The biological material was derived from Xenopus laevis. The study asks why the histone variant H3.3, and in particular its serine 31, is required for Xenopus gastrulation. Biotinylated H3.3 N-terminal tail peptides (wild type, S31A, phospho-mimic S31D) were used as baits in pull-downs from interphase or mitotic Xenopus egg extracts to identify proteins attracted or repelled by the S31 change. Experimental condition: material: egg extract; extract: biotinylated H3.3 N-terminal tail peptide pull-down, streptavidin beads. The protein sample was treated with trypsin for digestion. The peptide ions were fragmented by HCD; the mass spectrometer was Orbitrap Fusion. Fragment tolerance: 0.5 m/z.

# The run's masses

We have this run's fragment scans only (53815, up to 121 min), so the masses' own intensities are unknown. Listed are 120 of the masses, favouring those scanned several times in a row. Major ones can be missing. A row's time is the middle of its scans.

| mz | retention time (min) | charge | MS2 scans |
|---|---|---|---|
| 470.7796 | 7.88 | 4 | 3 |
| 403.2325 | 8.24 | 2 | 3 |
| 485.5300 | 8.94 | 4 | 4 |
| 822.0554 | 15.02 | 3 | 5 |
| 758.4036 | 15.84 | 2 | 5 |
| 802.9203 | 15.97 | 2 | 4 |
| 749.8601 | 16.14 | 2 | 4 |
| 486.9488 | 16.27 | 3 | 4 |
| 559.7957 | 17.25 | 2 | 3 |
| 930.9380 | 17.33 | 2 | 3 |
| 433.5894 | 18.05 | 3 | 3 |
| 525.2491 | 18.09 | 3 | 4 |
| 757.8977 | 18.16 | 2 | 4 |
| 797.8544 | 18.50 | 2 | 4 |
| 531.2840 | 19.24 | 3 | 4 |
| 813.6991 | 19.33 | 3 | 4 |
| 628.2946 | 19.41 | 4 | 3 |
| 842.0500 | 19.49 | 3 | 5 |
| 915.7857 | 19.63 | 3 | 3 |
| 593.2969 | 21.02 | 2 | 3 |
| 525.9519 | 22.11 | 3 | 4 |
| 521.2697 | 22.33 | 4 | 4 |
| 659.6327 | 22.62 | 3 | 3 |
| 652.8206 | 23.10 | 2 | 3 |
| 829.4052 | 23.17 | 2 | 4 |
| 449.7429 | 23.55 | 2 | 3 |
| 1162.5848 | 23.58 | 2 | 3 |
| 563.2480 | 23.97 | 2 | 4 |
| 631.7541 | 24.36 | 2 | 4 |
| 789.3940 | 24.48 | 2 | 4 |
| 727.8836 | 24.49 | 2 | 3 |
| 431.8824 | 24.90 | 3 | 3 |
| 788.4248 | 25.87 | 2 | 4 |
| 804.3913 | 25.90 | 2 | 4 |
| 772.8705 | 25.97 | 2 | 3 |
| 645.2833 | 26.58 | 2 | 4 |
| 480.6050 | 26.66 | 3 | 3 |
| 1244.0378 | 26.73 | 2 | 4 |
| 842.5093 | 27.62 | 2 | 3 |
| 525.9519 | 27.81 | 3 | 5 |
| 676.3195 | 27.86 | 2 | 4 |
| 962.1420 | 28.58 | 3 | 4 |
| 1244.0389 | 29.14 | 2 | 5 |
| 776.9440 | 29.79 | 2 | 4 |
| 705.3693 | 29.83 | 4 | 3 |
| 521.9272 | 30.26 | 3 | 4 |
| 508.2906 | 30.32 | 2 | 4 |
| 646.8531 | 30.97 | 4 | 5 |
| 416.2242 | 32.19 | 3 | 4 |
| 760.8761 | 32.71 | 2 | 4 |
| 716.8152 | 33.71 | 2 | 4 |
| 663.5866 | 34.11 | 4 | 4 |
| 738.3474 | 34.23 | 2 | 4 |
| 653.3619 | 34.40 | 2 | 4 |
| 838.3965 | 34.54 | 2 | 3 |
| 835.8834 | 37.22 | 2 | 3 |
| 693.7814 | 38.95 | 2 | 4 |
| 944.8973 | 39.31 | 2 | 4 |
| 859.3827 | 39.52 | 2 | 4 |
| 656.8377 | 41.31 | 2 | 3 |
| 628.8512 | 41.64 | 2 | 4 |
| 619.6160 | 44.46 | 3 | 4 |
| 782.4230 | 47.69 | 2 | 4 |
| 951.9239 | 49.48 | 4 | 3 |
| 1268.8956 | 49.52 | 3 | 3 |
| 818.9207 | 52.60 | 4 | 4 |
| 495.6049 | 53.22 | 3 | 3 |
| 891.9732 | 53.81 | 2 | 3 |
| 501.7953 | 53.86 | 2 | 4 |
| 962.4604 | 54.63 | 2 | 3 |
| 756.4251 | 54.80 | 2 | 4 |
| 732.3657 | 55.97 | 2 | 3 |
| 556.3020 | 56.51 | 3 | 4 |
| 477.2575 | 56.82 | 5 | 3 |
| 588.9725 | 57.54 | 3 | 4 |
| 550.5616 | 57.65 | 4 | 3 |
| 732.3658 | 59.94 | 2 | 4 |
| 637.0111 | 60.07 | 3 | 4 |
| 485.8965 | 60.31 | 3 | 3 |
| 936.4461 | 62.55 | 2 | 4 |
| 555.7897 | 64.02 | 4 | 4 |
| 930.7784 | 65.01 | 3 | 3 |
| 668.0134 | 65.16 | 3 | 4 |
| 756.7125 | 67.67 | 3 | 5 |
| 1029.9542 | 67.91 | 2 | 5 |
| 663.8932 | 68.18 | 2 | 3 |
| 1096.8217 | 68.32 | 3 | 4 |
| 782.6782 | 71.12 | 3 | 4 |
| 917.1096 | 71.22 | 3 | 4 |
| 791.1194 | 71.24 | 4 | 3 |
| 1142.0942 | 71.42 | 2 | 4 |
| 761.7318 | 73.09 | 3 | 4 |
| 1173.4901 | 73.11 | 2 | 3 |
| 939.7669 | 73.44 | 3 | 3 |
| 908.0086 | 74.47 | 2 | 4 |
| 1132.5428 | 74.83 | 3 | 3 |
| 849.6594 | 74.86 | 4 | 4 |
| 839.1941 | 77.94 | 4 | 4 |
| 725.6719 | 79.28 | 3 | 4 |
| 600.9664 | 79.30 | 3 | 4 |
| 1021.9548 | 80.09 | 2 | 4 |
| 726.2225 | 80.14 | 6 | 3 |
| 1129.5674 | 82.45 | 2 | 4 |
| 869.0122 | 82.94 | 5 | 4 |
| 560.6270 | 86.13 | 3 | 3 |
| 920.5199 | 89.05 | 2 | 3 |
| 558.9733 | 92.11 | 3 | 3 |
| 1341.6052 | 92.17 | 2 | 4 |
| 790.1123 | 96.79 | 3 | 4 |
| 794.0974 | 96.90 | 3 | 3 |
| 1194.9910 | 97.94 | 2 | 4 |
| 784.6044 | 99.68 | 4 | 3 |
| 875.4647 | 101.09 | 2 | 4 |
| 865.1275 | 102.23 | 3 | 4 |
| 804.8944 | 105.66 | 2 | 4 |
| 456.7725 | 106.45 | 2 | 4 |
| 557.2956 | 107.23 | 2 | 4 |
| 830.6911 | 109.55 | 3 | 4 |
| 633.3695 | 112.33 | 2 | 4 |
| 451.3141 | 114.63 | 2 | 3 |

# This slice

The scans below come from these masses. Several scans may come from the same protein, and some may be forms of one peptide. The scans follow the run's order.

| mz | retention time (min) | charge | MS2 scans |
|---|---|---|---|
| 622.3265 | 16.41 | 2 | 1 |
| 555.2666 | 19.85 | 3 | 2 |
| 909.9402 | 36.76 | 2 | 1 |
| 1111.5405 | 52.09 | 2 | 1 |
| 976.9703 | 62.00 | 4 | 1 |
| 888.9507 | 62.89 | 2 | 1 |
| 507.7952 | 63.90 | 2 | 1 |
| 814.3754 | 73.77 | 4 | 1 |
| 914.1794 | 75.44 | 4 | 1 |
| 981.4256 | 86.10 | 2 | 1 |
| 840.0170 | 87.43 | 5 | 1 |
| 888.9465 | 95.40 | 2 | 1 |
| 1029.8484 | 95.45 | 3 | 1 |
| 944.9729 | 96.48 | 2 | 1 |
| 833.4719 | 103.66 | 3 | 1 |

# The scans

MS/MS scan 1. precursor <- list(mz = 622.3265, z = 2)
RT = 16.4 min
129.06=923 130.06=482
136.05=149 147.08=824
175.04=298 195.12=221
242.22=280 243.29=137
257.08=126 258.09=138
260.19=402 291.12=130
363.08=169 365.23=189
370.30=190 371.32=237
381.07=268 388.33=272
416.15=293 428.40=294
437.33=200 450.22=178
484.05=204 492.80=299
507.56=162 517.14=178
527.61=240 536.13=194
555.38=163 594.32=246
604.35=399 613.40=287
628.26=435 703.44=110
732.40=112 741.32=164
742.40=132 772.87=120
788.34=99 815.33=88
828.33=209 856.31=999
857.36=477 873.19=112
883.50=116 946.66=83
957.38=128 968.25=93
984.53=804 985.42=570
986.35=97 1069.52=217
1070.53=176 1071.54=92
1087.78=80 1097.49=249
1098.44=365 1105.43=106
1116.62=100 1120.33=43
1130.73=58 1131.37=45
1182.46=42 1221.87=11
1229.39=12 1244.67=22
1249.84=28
Identified fragments:
- 147.08: y1
- 260.19: y2
- 388.33: y3
- 828.33: y7
- 984.53: y8
- 416.15: b3
- 628.26: b5
- 741.32: b6
- 856.31: b7
- 1097.49: b9
- 129.06: y1-H2O
- 242.22: y2-H2O
- 370.30: y3-H2O
- 1069.52: a9
- 371.32: b6^2+ or y3-NH3
- 492.80: y8^2+ or b8^2+
- 613.40: prec-H2O^2+
- 857.36: b7 13C
- 985.42: y8 13C
Leading candidate: MQRPDIDQLK
Probability correct: 0.99
Source protein: Protein LSM14 homolog A-A (lsm14a-a, A0A8M2)

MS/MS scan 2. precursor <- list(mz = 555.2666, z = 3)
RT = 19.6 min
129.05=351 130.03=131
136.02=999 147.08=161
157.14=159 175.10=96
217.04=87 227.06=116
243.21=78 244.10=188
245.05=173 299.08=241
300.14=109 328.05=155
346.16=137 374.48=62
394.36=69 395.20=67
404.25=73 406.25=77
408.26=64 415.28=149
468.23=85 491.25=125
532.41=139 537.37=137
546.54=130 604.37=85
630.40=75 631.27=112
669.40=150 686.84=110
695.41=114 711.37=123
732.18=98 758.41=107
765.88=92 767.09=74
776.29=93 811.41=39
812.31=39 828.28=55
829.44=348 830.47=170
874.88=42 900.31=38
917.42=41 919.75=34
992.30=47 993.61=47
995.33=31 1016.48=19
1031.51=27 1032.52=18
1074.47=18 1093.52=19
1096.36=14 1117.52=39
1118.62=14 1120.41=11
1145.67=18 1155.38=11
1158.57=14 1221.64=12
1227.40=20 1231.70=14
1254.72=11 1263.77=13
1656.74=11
Identified fragments:
- 147.08: y1
- 404.25: y3
- 532.41: y4
- 631.27: y5
- 732.18: y6
- 829.44: y7
- 415.28: y7^2+
- 992.30: y8
- 1093.52: y9
- 408.26: y10^3+
- 669.40: y11^2+
- 695.41: b11^2+
- 129.05: y1-H2O
- 811.41: y7-H2O
- 406.25: y7-H2O^2+
- 299.08: a2
- 136.02: imm. Y
- 830.47: y7 13C
Leading candidate: YYDETYPTVKEQK
Probability correct: 0.99
Source protein: Coatomer subunit zeta (Copz1, Q801P3)

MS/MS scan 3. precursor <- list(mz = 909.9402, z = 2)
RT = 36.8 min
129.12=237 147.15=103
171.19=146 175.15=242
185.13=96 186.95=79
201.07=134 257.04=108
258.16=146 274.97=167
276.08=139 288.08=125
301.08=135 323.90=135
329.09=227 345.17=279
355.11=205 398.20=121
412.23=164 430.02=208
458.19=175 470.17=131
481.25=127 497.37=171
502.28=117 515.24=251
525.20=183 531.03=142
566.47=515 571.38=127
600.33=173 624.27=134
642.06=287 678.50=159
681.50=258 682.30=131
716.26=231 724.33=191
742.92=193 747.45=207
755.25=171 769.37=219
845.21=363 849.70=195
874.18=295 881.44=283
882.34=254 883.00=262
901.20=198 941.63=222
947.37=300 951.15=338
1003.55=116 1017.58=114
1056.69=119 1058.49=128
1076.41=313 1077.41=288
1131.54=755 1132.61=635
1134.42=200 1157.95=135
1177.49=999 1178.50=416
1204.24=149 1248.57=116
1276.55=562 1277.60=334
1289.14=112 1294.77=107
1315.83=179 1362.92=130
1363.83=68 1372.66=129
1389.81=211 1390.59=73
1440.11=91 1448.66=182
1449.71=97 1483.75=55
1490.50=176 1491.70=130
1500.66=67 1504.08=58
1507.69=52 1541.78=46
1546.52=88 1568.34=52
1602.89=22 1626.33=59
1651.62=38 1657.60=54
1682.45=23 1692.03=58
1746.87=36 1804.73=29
Identified fragments:
- 175.15: y1
- 276.08: y2
- 947.37: y8
- 1076.41: y9
- 1177.49: y10
- 1276.55: y11
- 845.21: y15^2+
- 201.07: b2
- 329.09: b3
- 430.02: b4
- 258.16: y2-H2O
- 412.23: b4-H2O
- 525.20: b5-H2O
- 624.27: b6-H2O
- 301.08: a3
- 515.24: a5
- 1178.50: y10 13C
- 1277.60: y11 13C
Leading candidate: EAQTLVTEEDEAQVTR
Probability correct: 0.99
Source protein: DnaJ homolog subfamily C member 17 (dnajc17.S, A0A8J1LKG3)

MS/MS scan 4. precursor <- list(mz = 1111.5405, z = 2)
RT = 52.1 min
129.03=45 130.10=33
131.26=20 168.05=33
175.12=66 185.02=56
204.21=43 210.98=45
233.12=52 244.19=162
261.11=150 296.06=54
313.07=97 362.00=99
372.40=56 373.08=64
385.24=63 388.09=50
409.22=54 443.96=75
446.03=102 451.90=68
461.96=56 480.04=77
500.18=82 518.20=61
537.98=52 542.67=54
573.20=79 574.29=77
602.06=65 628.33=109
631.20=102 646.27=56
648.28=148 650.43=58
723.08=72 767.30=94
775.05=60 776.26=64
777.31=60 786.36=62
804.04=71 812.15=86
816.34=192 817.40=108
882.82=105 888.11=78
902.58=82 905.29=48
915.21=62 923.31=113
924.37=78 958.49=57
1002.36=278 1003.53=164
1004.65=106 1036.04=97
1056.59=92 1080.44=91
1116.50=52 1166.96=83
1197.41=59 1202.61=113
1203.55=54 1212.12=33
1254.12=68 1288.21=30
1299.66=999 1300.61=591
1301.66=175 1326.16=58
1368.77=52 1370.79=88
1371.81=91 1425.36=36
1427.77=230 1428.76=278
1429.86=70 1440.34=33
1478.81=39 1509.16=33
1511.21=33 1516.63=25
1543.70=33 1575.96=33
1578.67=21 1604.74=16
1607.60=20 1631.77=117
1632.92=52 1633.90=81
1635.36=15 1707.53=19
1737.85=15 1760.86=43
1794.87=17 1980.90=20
Identified fragments:
- 244.19: y2
- 500.18: y4
- 628.33: y5
- 816.34: y7
- 1202.61: y11
- 1299.66: y12
- 650.43: y12^2+
- 1370.79: y13
- 1427.77: y14
- 1631.77: y16
- 261.11: b2
- 362.00: b3
- 648.28: b6
- 923.31: b9
- 129.03: y1-H2O
- 573.20: b5-H2O
- 631.20: b6-NH3
- 905.29: b9-H2O
- 233.12: a2
- 767.30: a7
- 1002.36: b10-H2O or y9
- 817.40: y7 13C
- 924.37: b9 13C
- 1300.61: y12 13C
- 1371.81: y13 13C
- 1632.92: y16 13C
Leading candidate: METTQGFGAPSISVSTQQQPK
Probability correct: 0.99
Source protein: LIM domain containing preferred translocation partner in lipoma L homeolog isoform X1 (lpp.L, A0A1L8GA84)

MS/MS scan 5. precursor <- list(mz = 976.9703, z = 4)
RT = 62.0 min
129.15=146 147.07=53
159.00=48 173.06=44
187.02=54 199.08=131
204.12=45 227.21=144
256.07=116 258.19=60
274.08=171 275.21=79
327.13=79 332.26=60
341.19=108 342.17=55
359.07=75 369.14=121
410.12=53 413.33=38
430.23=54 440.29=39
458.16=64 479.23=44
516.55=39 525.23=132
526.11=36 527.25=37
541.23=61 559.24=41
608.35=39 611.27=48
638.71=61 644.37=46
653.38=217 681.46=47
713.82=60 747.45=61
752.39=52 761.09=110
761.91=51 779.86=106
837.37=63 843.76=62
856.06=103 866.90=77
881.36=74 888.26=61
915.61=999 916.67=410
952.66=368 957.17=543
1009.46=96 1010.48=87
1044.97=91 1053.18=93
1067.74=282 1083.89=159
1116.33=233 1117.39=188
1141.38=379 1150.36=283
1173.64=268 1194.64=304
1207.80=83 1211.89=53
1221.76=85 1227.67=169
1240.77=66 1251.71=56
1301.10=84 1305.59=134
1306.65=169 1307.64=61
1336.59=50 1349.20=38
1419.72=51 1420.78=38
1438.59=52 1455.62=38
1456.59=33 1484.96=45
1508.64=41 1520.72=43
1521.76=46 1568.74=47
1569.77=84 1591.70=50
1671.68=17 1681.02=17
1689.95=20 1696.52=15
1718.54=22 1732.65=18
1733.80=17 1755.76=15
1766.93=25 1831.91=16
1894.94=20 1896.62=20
Identified fragments:
- 147.07: y1
- 332.26: y3
- 479.23: y4
- 1009.46: y9
- 1305.59: y12
- 653.38: y12^2+
- 1520.72: y14
- 761.09: y14^2+
- 866.90: y16^2+
- 915.61: y17^2+
- 779.86: y21^3+
- 1116.33: y30^3+
- 1150.36: y31^3+
- 1173.64: y32^3+
- 187.02: b2
- 274.08: b3
- 458.16: b5
- 559.24: b6
- 1568.74: b15
- 1894.94: b18
- 1301.10: b24^2+
- 129.15: y1-H2O
- 258.19: y2-NH3
- 1083.89: y30-H3PO4^3+
- 1141.38: y32-H3PO4^3+
- 1207.80: y34-H3PO4^3+
- 256.07: b3-H2O
- 369.14: b4-H2O
- 440.29: b5-H2O
- 1227.67: b23-H2O^2+
- 1251.71: b24-H3PO4^2+
- 159.00: a2
- 430.23: a5
- 957.17: y18-H3PO4^2+ or b28-H3PO4^3+
- 952.66: prec-H3PO4^4+
- 1521.76: y14 13C
Leading candidate: ADSIATFSFGNRETAPTKT(+79.97)PPDSKPQAAPTFNFGQK
Probability correct: 0.90
Source protein: Nuclear pore complex protein Nup50 (nup50.S, Q6DCU3)

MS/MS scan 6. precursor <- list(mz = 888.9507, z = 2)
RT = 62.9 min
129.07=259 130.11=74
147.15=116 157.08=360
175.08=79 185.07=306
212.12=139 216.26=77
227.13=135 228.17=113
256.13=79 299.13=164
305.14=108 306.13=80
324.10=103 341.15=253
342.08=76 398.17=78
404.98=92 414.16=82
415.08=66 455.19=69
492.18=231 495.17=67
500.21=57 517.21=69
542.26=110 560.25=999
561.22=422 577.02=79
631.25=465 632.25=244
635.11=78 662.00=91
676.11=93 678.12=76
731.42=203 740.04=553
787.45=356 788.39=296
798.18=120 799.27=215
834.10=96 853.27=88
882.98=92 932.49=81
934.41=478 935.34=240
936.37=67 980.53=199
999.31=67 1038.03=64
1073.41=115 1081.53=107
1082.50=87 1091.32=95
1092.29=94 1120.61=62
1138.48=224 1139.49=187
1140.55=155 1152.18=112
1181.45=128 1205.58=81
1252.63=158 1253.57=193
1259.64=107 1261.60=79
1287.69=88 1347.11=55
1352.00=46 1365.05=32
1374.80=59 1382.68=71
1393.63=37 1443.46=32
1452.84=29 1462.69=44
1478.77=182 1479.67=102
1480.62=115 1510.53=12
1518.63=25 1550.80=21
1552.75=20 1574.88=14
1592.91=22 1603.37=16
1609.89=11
Identified fragments:
- 147.15: y1
- 305.14: y3
- 560.25: y6
- 631.25: y7
- 787.45: y9
- 934.41: y10
- 1081.53: y11
- 1138.48: y12
- 1252.63: y13
- 1478.77: y15
- 740.04: y15^2+
- 185.07: b2
- 299.13: b3
- 129.07: y1-H2O
- 542.26: y6-H2O
- 1120.61: y12-H2O
- 157.08: a2
- 561.22: y6 13C
- 632.25: y7 13C
- 935.34: y10 13C
- 1082.50: y11 13C
- 1139.49: y12 13C
- 1479.67: y15 13C
Leading candidate: AINPENGFFGVAPGTSAK
Probability correct: 0.99
Source protein: phosphoenolpyruvate carboxykinase (GTP) (pck2.L, Q6INJ3)

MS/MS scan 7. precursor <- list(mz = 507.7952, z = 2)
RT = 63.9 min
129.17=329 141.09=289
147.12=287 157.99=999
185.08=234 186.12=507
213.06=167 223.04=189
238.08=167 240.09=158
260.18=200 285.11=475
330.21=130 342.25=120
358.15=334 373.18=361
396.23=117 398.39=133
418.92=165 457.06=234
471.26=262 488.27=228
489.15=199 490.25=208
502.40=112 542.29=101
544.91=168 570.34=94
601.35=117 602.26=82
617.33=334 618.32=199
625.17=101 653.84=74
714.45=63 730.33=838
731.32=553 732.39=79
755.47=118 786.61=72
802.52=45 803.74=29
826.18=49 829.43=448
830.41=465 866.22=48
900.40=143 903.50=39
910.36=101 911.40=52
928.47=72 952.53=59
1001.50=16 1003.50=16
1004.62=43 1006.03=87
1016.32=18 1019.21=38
Identified fragments:
- 147.12: y1
- 260.18: y2
- 373.18: y3
- 488.27: y4
- 617.33: y5
- 730.33: y6
- 829.43: y7
- 900.40: y8
- 186.12: b2
- 285.11: b3
- 755.47: b7
- 471.26: y4-NH3
- 625.17: b6-NH3
- 157.99: a2
Leading candidate: NAVLEDLLK
Probability correct: 0.99
Source protein: Long-chain-fatty-acid--CoA ligase (XELAEV_18009125mg, A0A974DRT2)

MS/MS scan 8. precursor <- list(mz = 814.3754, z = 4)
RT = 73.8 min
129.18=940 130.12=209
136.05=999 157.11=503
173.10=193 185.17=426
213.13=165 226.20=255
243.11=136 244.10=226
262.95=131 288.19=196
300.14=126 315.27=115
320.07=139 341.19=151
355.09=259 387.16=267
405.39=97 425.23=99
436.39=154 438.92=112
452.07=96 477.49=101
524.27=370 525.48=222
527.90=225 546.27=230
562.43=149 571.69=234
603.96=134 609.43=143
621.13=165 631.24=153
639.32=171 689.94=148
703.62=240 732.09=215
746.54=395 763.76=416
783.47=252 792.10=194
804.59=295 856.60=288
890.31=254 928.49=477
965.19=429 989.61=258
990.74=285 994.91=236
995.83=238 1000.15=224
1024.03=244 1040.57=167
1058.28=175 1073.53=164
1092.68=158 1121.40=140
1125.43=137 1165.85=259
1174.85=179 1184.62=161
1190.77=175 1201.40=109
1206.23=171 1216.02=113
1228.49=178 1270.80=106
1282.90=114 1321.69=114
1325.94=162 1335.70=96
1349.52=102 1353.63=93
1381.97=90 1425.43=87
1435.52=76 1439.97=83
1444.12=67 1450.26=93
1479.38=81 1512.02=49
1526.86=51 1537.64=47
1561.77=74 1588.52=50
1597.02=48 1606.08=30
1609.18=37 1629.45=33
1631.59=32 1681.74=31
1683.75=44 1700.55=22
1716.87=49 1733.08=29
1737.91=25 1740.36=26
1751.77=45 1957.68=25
Identified fragments:
- 288.19: y2
- 387.16: y3
- 524.27: y4
- 262.95: y4^2+
- 639.32: y5
- 436.39: y7^2+
- 928.49: y8
- 546.27: y9^2+
- 603.96: y10^2+
- 1353.63: y11
- 856.60: y14^2+
- 1321.69: y21^2+
- 994.91: y24^3+
- 1024.03: y25^3+
- 185.17: b2
- 989.61: b25^3+
- 783.47: y13-H2O^2+
- 244.10: a3
- 341.19: a4
- 157.11: a2 or y1-H2O
- 136.05: imm. Y
Leading candidate: AISPDKDNFYYDIKDDFDYGTMDHVIR picked at isotope +1
Probability correct: 0.95
Source protein: NAD(P) transhydrogenase, mitochondrial (nnt.L, Q66J07)

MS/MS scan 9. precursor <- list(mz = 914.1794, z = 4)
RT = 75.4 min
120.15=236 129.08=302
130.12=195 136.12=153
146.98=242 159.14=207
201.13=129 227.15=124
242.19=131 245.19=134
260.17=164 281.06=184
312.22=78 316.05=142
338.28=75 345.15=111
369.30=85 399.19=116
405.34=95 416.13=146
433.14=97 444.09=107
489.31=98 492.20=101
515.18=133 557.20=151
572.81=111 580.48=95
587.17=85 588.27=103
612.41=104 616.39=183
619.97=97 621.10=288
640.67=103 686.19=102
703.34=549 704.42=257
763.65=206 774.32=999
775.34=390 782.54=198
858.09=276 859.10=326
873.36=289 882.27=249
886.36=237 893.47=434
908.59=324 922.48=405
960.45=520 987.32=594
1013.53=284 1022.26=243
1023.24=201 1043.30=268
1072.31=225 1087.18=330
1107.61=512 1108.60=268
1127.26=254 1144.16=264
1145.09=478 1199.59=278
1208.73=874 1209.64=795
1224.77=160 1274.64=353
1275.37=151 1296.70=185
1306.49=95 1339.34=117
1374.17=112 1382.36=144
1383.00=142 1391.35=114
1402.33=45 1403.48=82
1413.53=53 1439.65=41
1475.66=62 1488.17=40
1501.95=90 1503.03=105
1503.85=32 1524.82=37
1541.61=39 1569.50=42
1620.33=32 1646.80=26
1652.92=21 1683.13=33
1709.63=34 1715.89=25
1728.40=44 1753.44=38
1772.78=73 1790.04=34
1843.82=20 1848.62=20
Identified fragments:
- 146.98: y1
- 260.17: y2
- 616.39: y5
- 703.34: y6
- 774.32: y7
- 873.36: y8
- 960.45: y9
- 1107.61: y10
- 619.97: y11^2+
- 1306.49: y23^2+
- 557.20: b5
- 886.36: b8
- 858.09: b14^2+
- 1843.82: b15
- 922.48: b15^2+
- 987.32: b16^2+
- 1022.26: b17^2+
- 1087.18: b18^2+
- 1208.73: b21^2+
- 1391.35: b24^2+
- 129.08: y1-H2O
- 242.19: y2-H2O
- 1439.65: b12-H2O
- 1199.59: b21-H2O^2+
- 1013.53: b17-H2O^2+ or b27^3+
- 120.15: imm. F
- 159.14: imm. W
- 704.42: y6 13C
- 775.34: y7 13C
- 1108.60: y10 13C
Leading candidate: IADKELTDRNWDQEEEAEDAGMFSVASQEVLK
Probability correct: 0.99
Source protein: Nuclear pore complex protein Nup50 (nup50.S, Q6DCU3)

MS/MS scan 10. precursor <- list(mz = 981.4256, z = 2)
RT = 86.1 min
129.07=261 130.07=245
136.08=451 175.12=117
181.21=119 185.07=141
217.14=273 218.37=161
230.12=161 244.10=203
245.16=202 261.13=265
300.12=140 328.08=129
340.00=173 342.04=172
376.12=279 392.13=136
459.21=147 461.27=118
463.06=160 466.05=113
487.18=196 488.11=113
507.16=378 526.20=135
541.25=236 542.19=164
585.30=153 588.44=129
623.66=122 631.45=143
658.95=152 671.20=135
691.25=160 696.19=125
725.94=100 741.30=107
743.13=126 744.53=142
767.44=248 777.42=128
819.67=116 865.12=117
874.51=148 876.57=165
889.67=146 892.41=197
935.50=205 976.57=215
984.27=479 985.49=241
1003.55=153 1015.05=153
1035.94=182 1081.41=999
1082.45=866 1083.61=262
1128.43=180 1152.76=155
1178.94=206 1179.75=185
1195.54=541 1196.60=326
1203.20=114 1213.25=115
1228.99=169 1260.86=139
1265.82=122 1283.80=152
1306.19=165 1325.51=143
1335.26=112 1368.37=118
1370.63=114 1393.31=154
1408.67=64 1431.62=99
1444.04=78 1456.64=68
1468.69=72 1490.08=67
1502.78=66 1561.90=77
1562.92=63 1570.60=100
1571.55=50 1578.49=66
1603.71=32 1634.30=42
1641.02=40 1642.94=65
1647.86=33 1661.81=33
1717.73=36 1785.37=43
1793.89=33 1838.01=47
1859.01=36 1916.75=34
Identified fragments:
- 175.12: y1
- 671.20: y5
- 984.27: y8
- 1081.41: y9
- 541.25: y9^2+
- 1195.54: y10
- 1570.60: y13
- 1717.73: y14
- 392.13: b3
- 507.16: b4
- 767.44: b6
- 217.14: a2
- 136.08: imm. Y
- 1082.45: y9 13C
- 1196.60: y10 13C
- 1571.55: y13 13C
Leading candidate: MLFDMENPPSEEYFGR
Probability correct: 0.99
Source protein: LIM domain containing preferred translocation partner in lipoma L homeolog isoform X1 (lpp.L, A0A1L8GA84)

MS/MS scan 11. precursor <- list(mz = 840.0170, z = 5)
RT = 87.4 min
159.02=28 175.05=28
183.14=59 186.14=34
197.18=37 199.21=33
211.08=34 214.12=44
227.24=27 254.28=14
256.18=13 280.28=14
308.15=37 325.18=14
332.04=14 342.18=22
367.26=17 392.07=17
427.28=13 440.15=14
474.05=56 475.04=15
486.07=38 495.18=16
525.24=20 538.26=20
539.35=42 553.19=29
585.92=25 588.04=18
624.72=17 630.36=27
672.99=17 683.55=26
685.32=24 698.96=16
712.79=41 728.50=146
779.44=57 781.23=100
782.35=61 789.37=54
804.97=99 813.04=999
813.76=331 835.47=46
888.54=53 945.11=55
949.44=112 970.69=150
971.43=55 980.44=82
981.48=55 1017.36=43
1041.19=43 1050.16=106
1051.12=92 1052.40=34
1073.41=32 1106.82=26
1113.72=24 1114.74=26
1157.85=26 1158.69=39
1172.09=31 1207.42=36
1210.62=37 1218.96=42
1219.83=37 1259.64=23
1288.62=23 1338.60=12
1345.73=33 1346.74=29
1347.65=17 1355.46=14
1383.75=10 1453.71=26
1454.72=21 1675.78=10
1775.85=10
Identified fragments:
- 525.24: y4
- 1017.36: y8
- 1345.73: y11
- 888.54: y15^2+
- 945.11: y16^2+
- 1050.16: y18^2+
- 1157.85: y21^2+
- 214.12: b2
- 813.04: b14^2+
- 197.18: b2-NH3
- 186.14: a2
- 159.02: imm. W
- 1346.74: y11 13C
Leading candidate: VNPSQTHNNLYNWGQESGAPILTDDVSLQVFMDHLKK
Probability correct: 0.90
Source protein: Protein transport protein SEC23 (sec23a.S, A0A1L8G1U5)

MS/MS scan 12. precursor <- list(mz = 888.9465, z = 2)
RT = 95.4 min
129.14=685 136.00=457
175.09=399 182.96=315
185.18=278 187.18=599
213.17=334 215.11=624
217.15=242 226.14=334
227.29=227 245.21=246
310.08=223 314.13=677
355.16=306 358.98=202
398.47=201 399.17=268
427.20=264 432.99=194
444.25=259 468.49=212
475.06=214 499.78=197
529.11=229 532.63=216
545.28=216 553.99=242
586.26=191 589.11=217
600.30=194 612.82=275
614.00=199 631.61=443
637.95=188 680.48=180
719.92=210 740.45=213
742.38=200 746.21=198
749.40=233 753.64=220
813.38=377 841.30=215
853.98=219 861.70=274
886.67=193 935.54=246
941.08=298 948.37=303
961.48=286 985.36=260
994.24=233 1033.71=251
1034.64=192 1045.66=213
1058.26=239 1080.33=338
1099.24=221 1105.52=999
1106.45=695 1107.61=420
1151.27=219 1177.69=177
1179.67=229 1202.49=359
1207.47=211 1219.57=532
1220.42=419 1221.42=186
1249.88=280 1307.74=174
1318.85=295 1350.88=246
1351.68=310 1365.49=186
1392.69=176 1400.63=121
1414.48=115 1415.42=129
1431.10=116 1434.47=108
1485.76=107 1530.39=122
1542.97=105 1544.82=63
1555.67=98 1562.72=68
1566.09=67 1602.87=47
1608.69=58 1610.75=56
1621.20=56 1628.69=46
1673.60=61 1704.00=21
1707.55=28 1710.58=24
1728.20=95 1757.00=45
Identified fragments:
- 175.09: y1
- 746.21: y6
- 1105.52: y9
- 1219.57: y10
- 1562.72: y13
- 215.11: b2
- 314.13: b3
- 427.20: b4
- 1602.87: b14
- 1202.49: y10-NH3
- 1544.82: y13-H2O
- 187.18: a2
- 1106.45: y9 13C
- 1220.42: y10 13C
Leading candidate: TIVLMNPFDDDLVER
Probability correct: 0.99
Source protein: Long-chain-fatty-acid--CoA ligase (XELAEV_18009125mg, A0A974DRT2)

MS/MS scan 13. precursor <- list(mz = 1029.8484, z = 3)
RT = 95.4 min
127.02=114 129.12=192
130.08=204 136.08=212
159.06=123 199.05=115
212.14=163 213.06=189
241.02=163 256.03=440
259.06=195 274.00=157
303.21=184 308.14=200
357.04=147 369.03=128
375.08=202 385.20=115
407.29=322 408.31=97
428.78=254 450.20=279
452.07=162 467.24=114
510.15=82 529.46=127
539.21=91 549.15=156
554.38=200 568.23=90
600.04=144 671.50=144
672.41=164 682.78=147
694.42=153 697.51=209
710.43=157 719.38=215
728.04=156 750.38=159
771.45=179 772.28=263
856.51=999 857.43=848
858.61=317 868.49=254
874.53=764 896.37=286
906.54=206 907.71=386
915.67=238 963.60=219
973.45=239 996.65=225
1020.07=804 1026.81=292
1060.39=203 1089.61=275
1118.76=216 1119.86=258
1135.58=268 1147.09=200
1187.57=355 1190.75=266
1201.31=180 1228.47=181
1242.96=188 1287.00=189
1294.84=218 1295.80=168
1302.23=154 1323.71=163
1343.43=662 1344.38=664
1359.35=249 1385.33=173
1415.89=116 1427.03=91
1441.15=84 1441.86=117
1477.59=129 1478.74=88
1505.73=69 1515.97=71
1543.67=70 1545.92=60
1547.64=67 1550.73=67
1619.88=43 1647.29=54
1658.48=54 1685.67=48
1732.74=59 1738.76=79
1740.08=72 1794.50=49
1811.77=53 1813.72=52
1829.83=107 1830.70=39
Identified fragments:
- 303.21: y3
- 450.20: y4
- 549.15: y5
- 856.51: y8
- 428.78: y8^2+
- 1344.38: y13
- 1738.76: y17
- 1294.84: y24^2+
- 1343.43: y25^2+
- 1515.97: y28^2+
- 274.00: b3
- 710.43: b7
- 973.45: b18^2+
- 129.12: y1-H2O
- 130.08: y1-NH3
- 127.02: b2-H2O
- 256.03: b3-H2O
- 375.08: a4
- 136.08: imm. Y
Leading candidate: GSEEPPIFLEIHYSGSSDASQPPLVFVGK
Probability correct: 0.99
Source protein: Cytosol aminopeptidase (lap3.L, Q6NU90)

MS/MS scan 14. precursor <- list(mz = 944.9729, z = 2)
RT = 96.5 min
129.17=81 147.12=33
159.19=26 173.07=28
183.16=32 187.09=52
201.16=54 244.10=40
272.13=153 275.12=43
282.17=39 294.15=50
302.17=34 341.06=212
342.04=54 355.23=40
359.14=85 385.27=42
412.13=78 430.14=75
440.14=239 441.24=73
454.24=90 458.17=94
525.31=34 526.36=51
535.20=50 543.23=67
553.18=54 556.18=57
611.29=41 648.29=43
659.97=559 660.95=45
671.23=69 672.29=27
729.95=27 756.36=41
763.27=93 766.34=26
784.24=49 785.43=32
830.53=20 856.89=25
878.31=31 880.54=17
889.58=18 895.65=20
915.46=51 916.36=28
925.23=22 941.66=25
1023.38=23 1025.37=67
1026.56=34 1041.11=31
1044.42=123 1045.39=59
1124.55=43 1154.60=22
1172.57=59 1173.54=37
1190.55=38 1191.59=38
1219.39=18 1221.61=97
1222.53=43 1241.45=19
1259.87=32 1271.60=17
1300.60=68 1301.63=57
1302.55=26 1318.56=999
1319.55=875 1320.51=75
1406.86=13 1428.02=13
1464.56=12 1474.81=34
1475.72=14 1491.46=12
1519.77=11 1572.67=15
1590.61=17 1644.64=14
Identified fragments:
- 147.12: y1
- 275.12: y2
- 535.20: y4
- 648.29: y5
- 763.27: y6
- 878.31: y7
- 1025.37: y8
- 1124.55: y9
- 1221.61: y10
- 611.29: y10^2+
- 1318.56: y11
- 659.97: y11^2+
- 1474.81: y13
- 201.16: b2
- 1241.45: b12
- 129.17: y1-H2O
- 1300.60: y11-H2O
- 183.16: b2-H2O
- 282.17: b3-H2O
- 454.24: b5-H2O
- 553.18: b6-H2O
- 173.07: a2
- 272.13: a3
- 543.23: a6
- 1026.56: y8 13C
- 1222.53: y10 13C
- 1319.55: y11 13C
- 1475.72: y13 13C
Leading candidate: ISVDGVPPVFDDIMEQK
Probability correct: 0.99
Source protein: Cathepsin D (ctsd.S, Q52KV1)

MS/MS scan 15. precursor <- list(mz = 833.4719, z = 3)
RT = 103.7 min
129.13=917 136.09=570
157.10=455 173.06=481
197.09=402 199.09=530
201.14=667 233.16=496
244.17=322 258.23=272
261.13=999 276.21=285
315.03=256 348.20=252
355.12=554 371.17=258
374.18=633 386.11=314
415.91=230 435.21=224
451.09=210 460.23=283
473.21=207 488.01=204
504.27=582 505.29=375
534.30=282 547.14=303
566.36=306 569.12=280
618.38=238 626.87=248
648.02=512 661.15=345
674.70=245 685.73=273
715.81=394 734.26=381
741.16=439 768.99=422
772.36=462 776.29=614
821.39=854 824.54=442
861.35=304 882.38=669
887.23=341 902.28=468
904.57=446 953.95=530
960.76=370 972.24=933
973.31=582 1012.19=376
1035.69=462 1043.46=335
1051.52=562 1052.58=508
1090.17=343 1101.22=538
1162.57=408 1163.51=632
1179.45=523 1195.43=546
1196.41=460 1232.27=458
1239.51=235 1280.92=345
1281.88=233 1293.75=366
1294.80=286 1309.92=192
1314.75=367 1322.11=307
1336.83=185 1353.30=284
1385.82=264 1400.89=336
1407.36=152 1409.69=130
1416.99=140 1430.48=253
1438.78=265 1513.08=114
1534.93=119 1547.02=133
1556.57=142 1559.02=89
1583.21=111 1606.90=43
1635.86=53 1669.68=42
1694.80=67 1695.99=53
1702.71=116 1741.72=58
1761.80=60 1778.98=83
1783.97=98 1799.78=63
Identified fragments: no assignments
Leading candidate: not identified

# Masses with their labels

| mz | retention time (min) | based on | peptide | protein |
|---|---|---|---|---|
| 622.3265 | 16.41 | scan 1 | MQRPDIDQLK | lsm14a-a |
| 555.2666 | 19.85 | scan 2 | YYDETYPTVKEQK | Copz1 |
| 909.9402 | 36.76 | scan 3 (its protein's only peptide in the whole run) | EAQTLVTEEDEAQVTR | dnajc17.S (rests on one peptide) |
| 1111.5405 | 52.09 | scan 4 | METTQGFGAPSISVSTQQQPK | lpp.L |
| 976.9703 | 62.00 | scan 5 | ADSIATFSFGNRETAPTKT(+79.97)PPDSKPQAAPTFNFGQK | nup50.S |
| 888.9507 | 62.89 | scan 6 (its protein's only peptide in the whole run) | AINPENGFFGVAPGTSAK | pck2.L (rests on one peptide) |
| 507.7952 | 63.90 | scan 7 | NAVLEDLLK | Long-chain-fatty-acid--CoA ligase (A0A974DRT2) |
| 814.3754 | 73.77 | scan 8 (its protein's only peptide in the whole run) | AISPDKDNFYYDIKDDFDYGTMDHVIR picked at isotope +1 | nnt.L (rests on one peptide) |
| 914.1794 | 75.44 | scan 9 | IADKELTDRNWDQEEEAEDAGMFSVASQEVLK | nup50.S |
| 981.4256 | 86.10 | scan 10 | MLFDMENPPSEEYFGR | lpp.L |
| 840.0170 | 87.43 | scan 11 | VNPSQTHNNLYNWGQESGAPILTDDVSLQVFMDHLKK | sec23a.S |
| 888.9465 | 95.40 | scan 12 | TIVLMNPFDDDLVER | Long-chain-fatty-acid--CoA ligase (A0A974DRT2) |
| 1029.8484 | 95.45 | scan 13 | GSEEPPIFLEIHYSGSSDASQPPLVFVGK | lap3.L |
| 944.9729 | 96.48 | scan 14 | ISVDGVPPVFDDIMEQK | ctsd.S |
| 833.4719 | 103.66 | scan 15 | unknown | - |

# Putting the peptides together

- Scans 4 and 10: 2 peptides of LIM domain containing preferred translocation partner in lipoma L homeolog isoform X1 (lpp.L, A0A1L8GA84). These scans cover residues 23-43 and 416-431 of its 628 residues.
- Scans 5 and 9: 2 peptides of Nuclear pore complex protein Nup50 (nup50.S, Q6DCU3). These scans cover residues 5-36 and 217-252 of its 436 residues.
- Scans 7 and 12: 2 peptides of Long-chain-fatty-acid--CoA ligase (XELAEV_18009125mg, A0A974DRT2). These scans cover residues 223-237 and 658-666 of its 728 residues.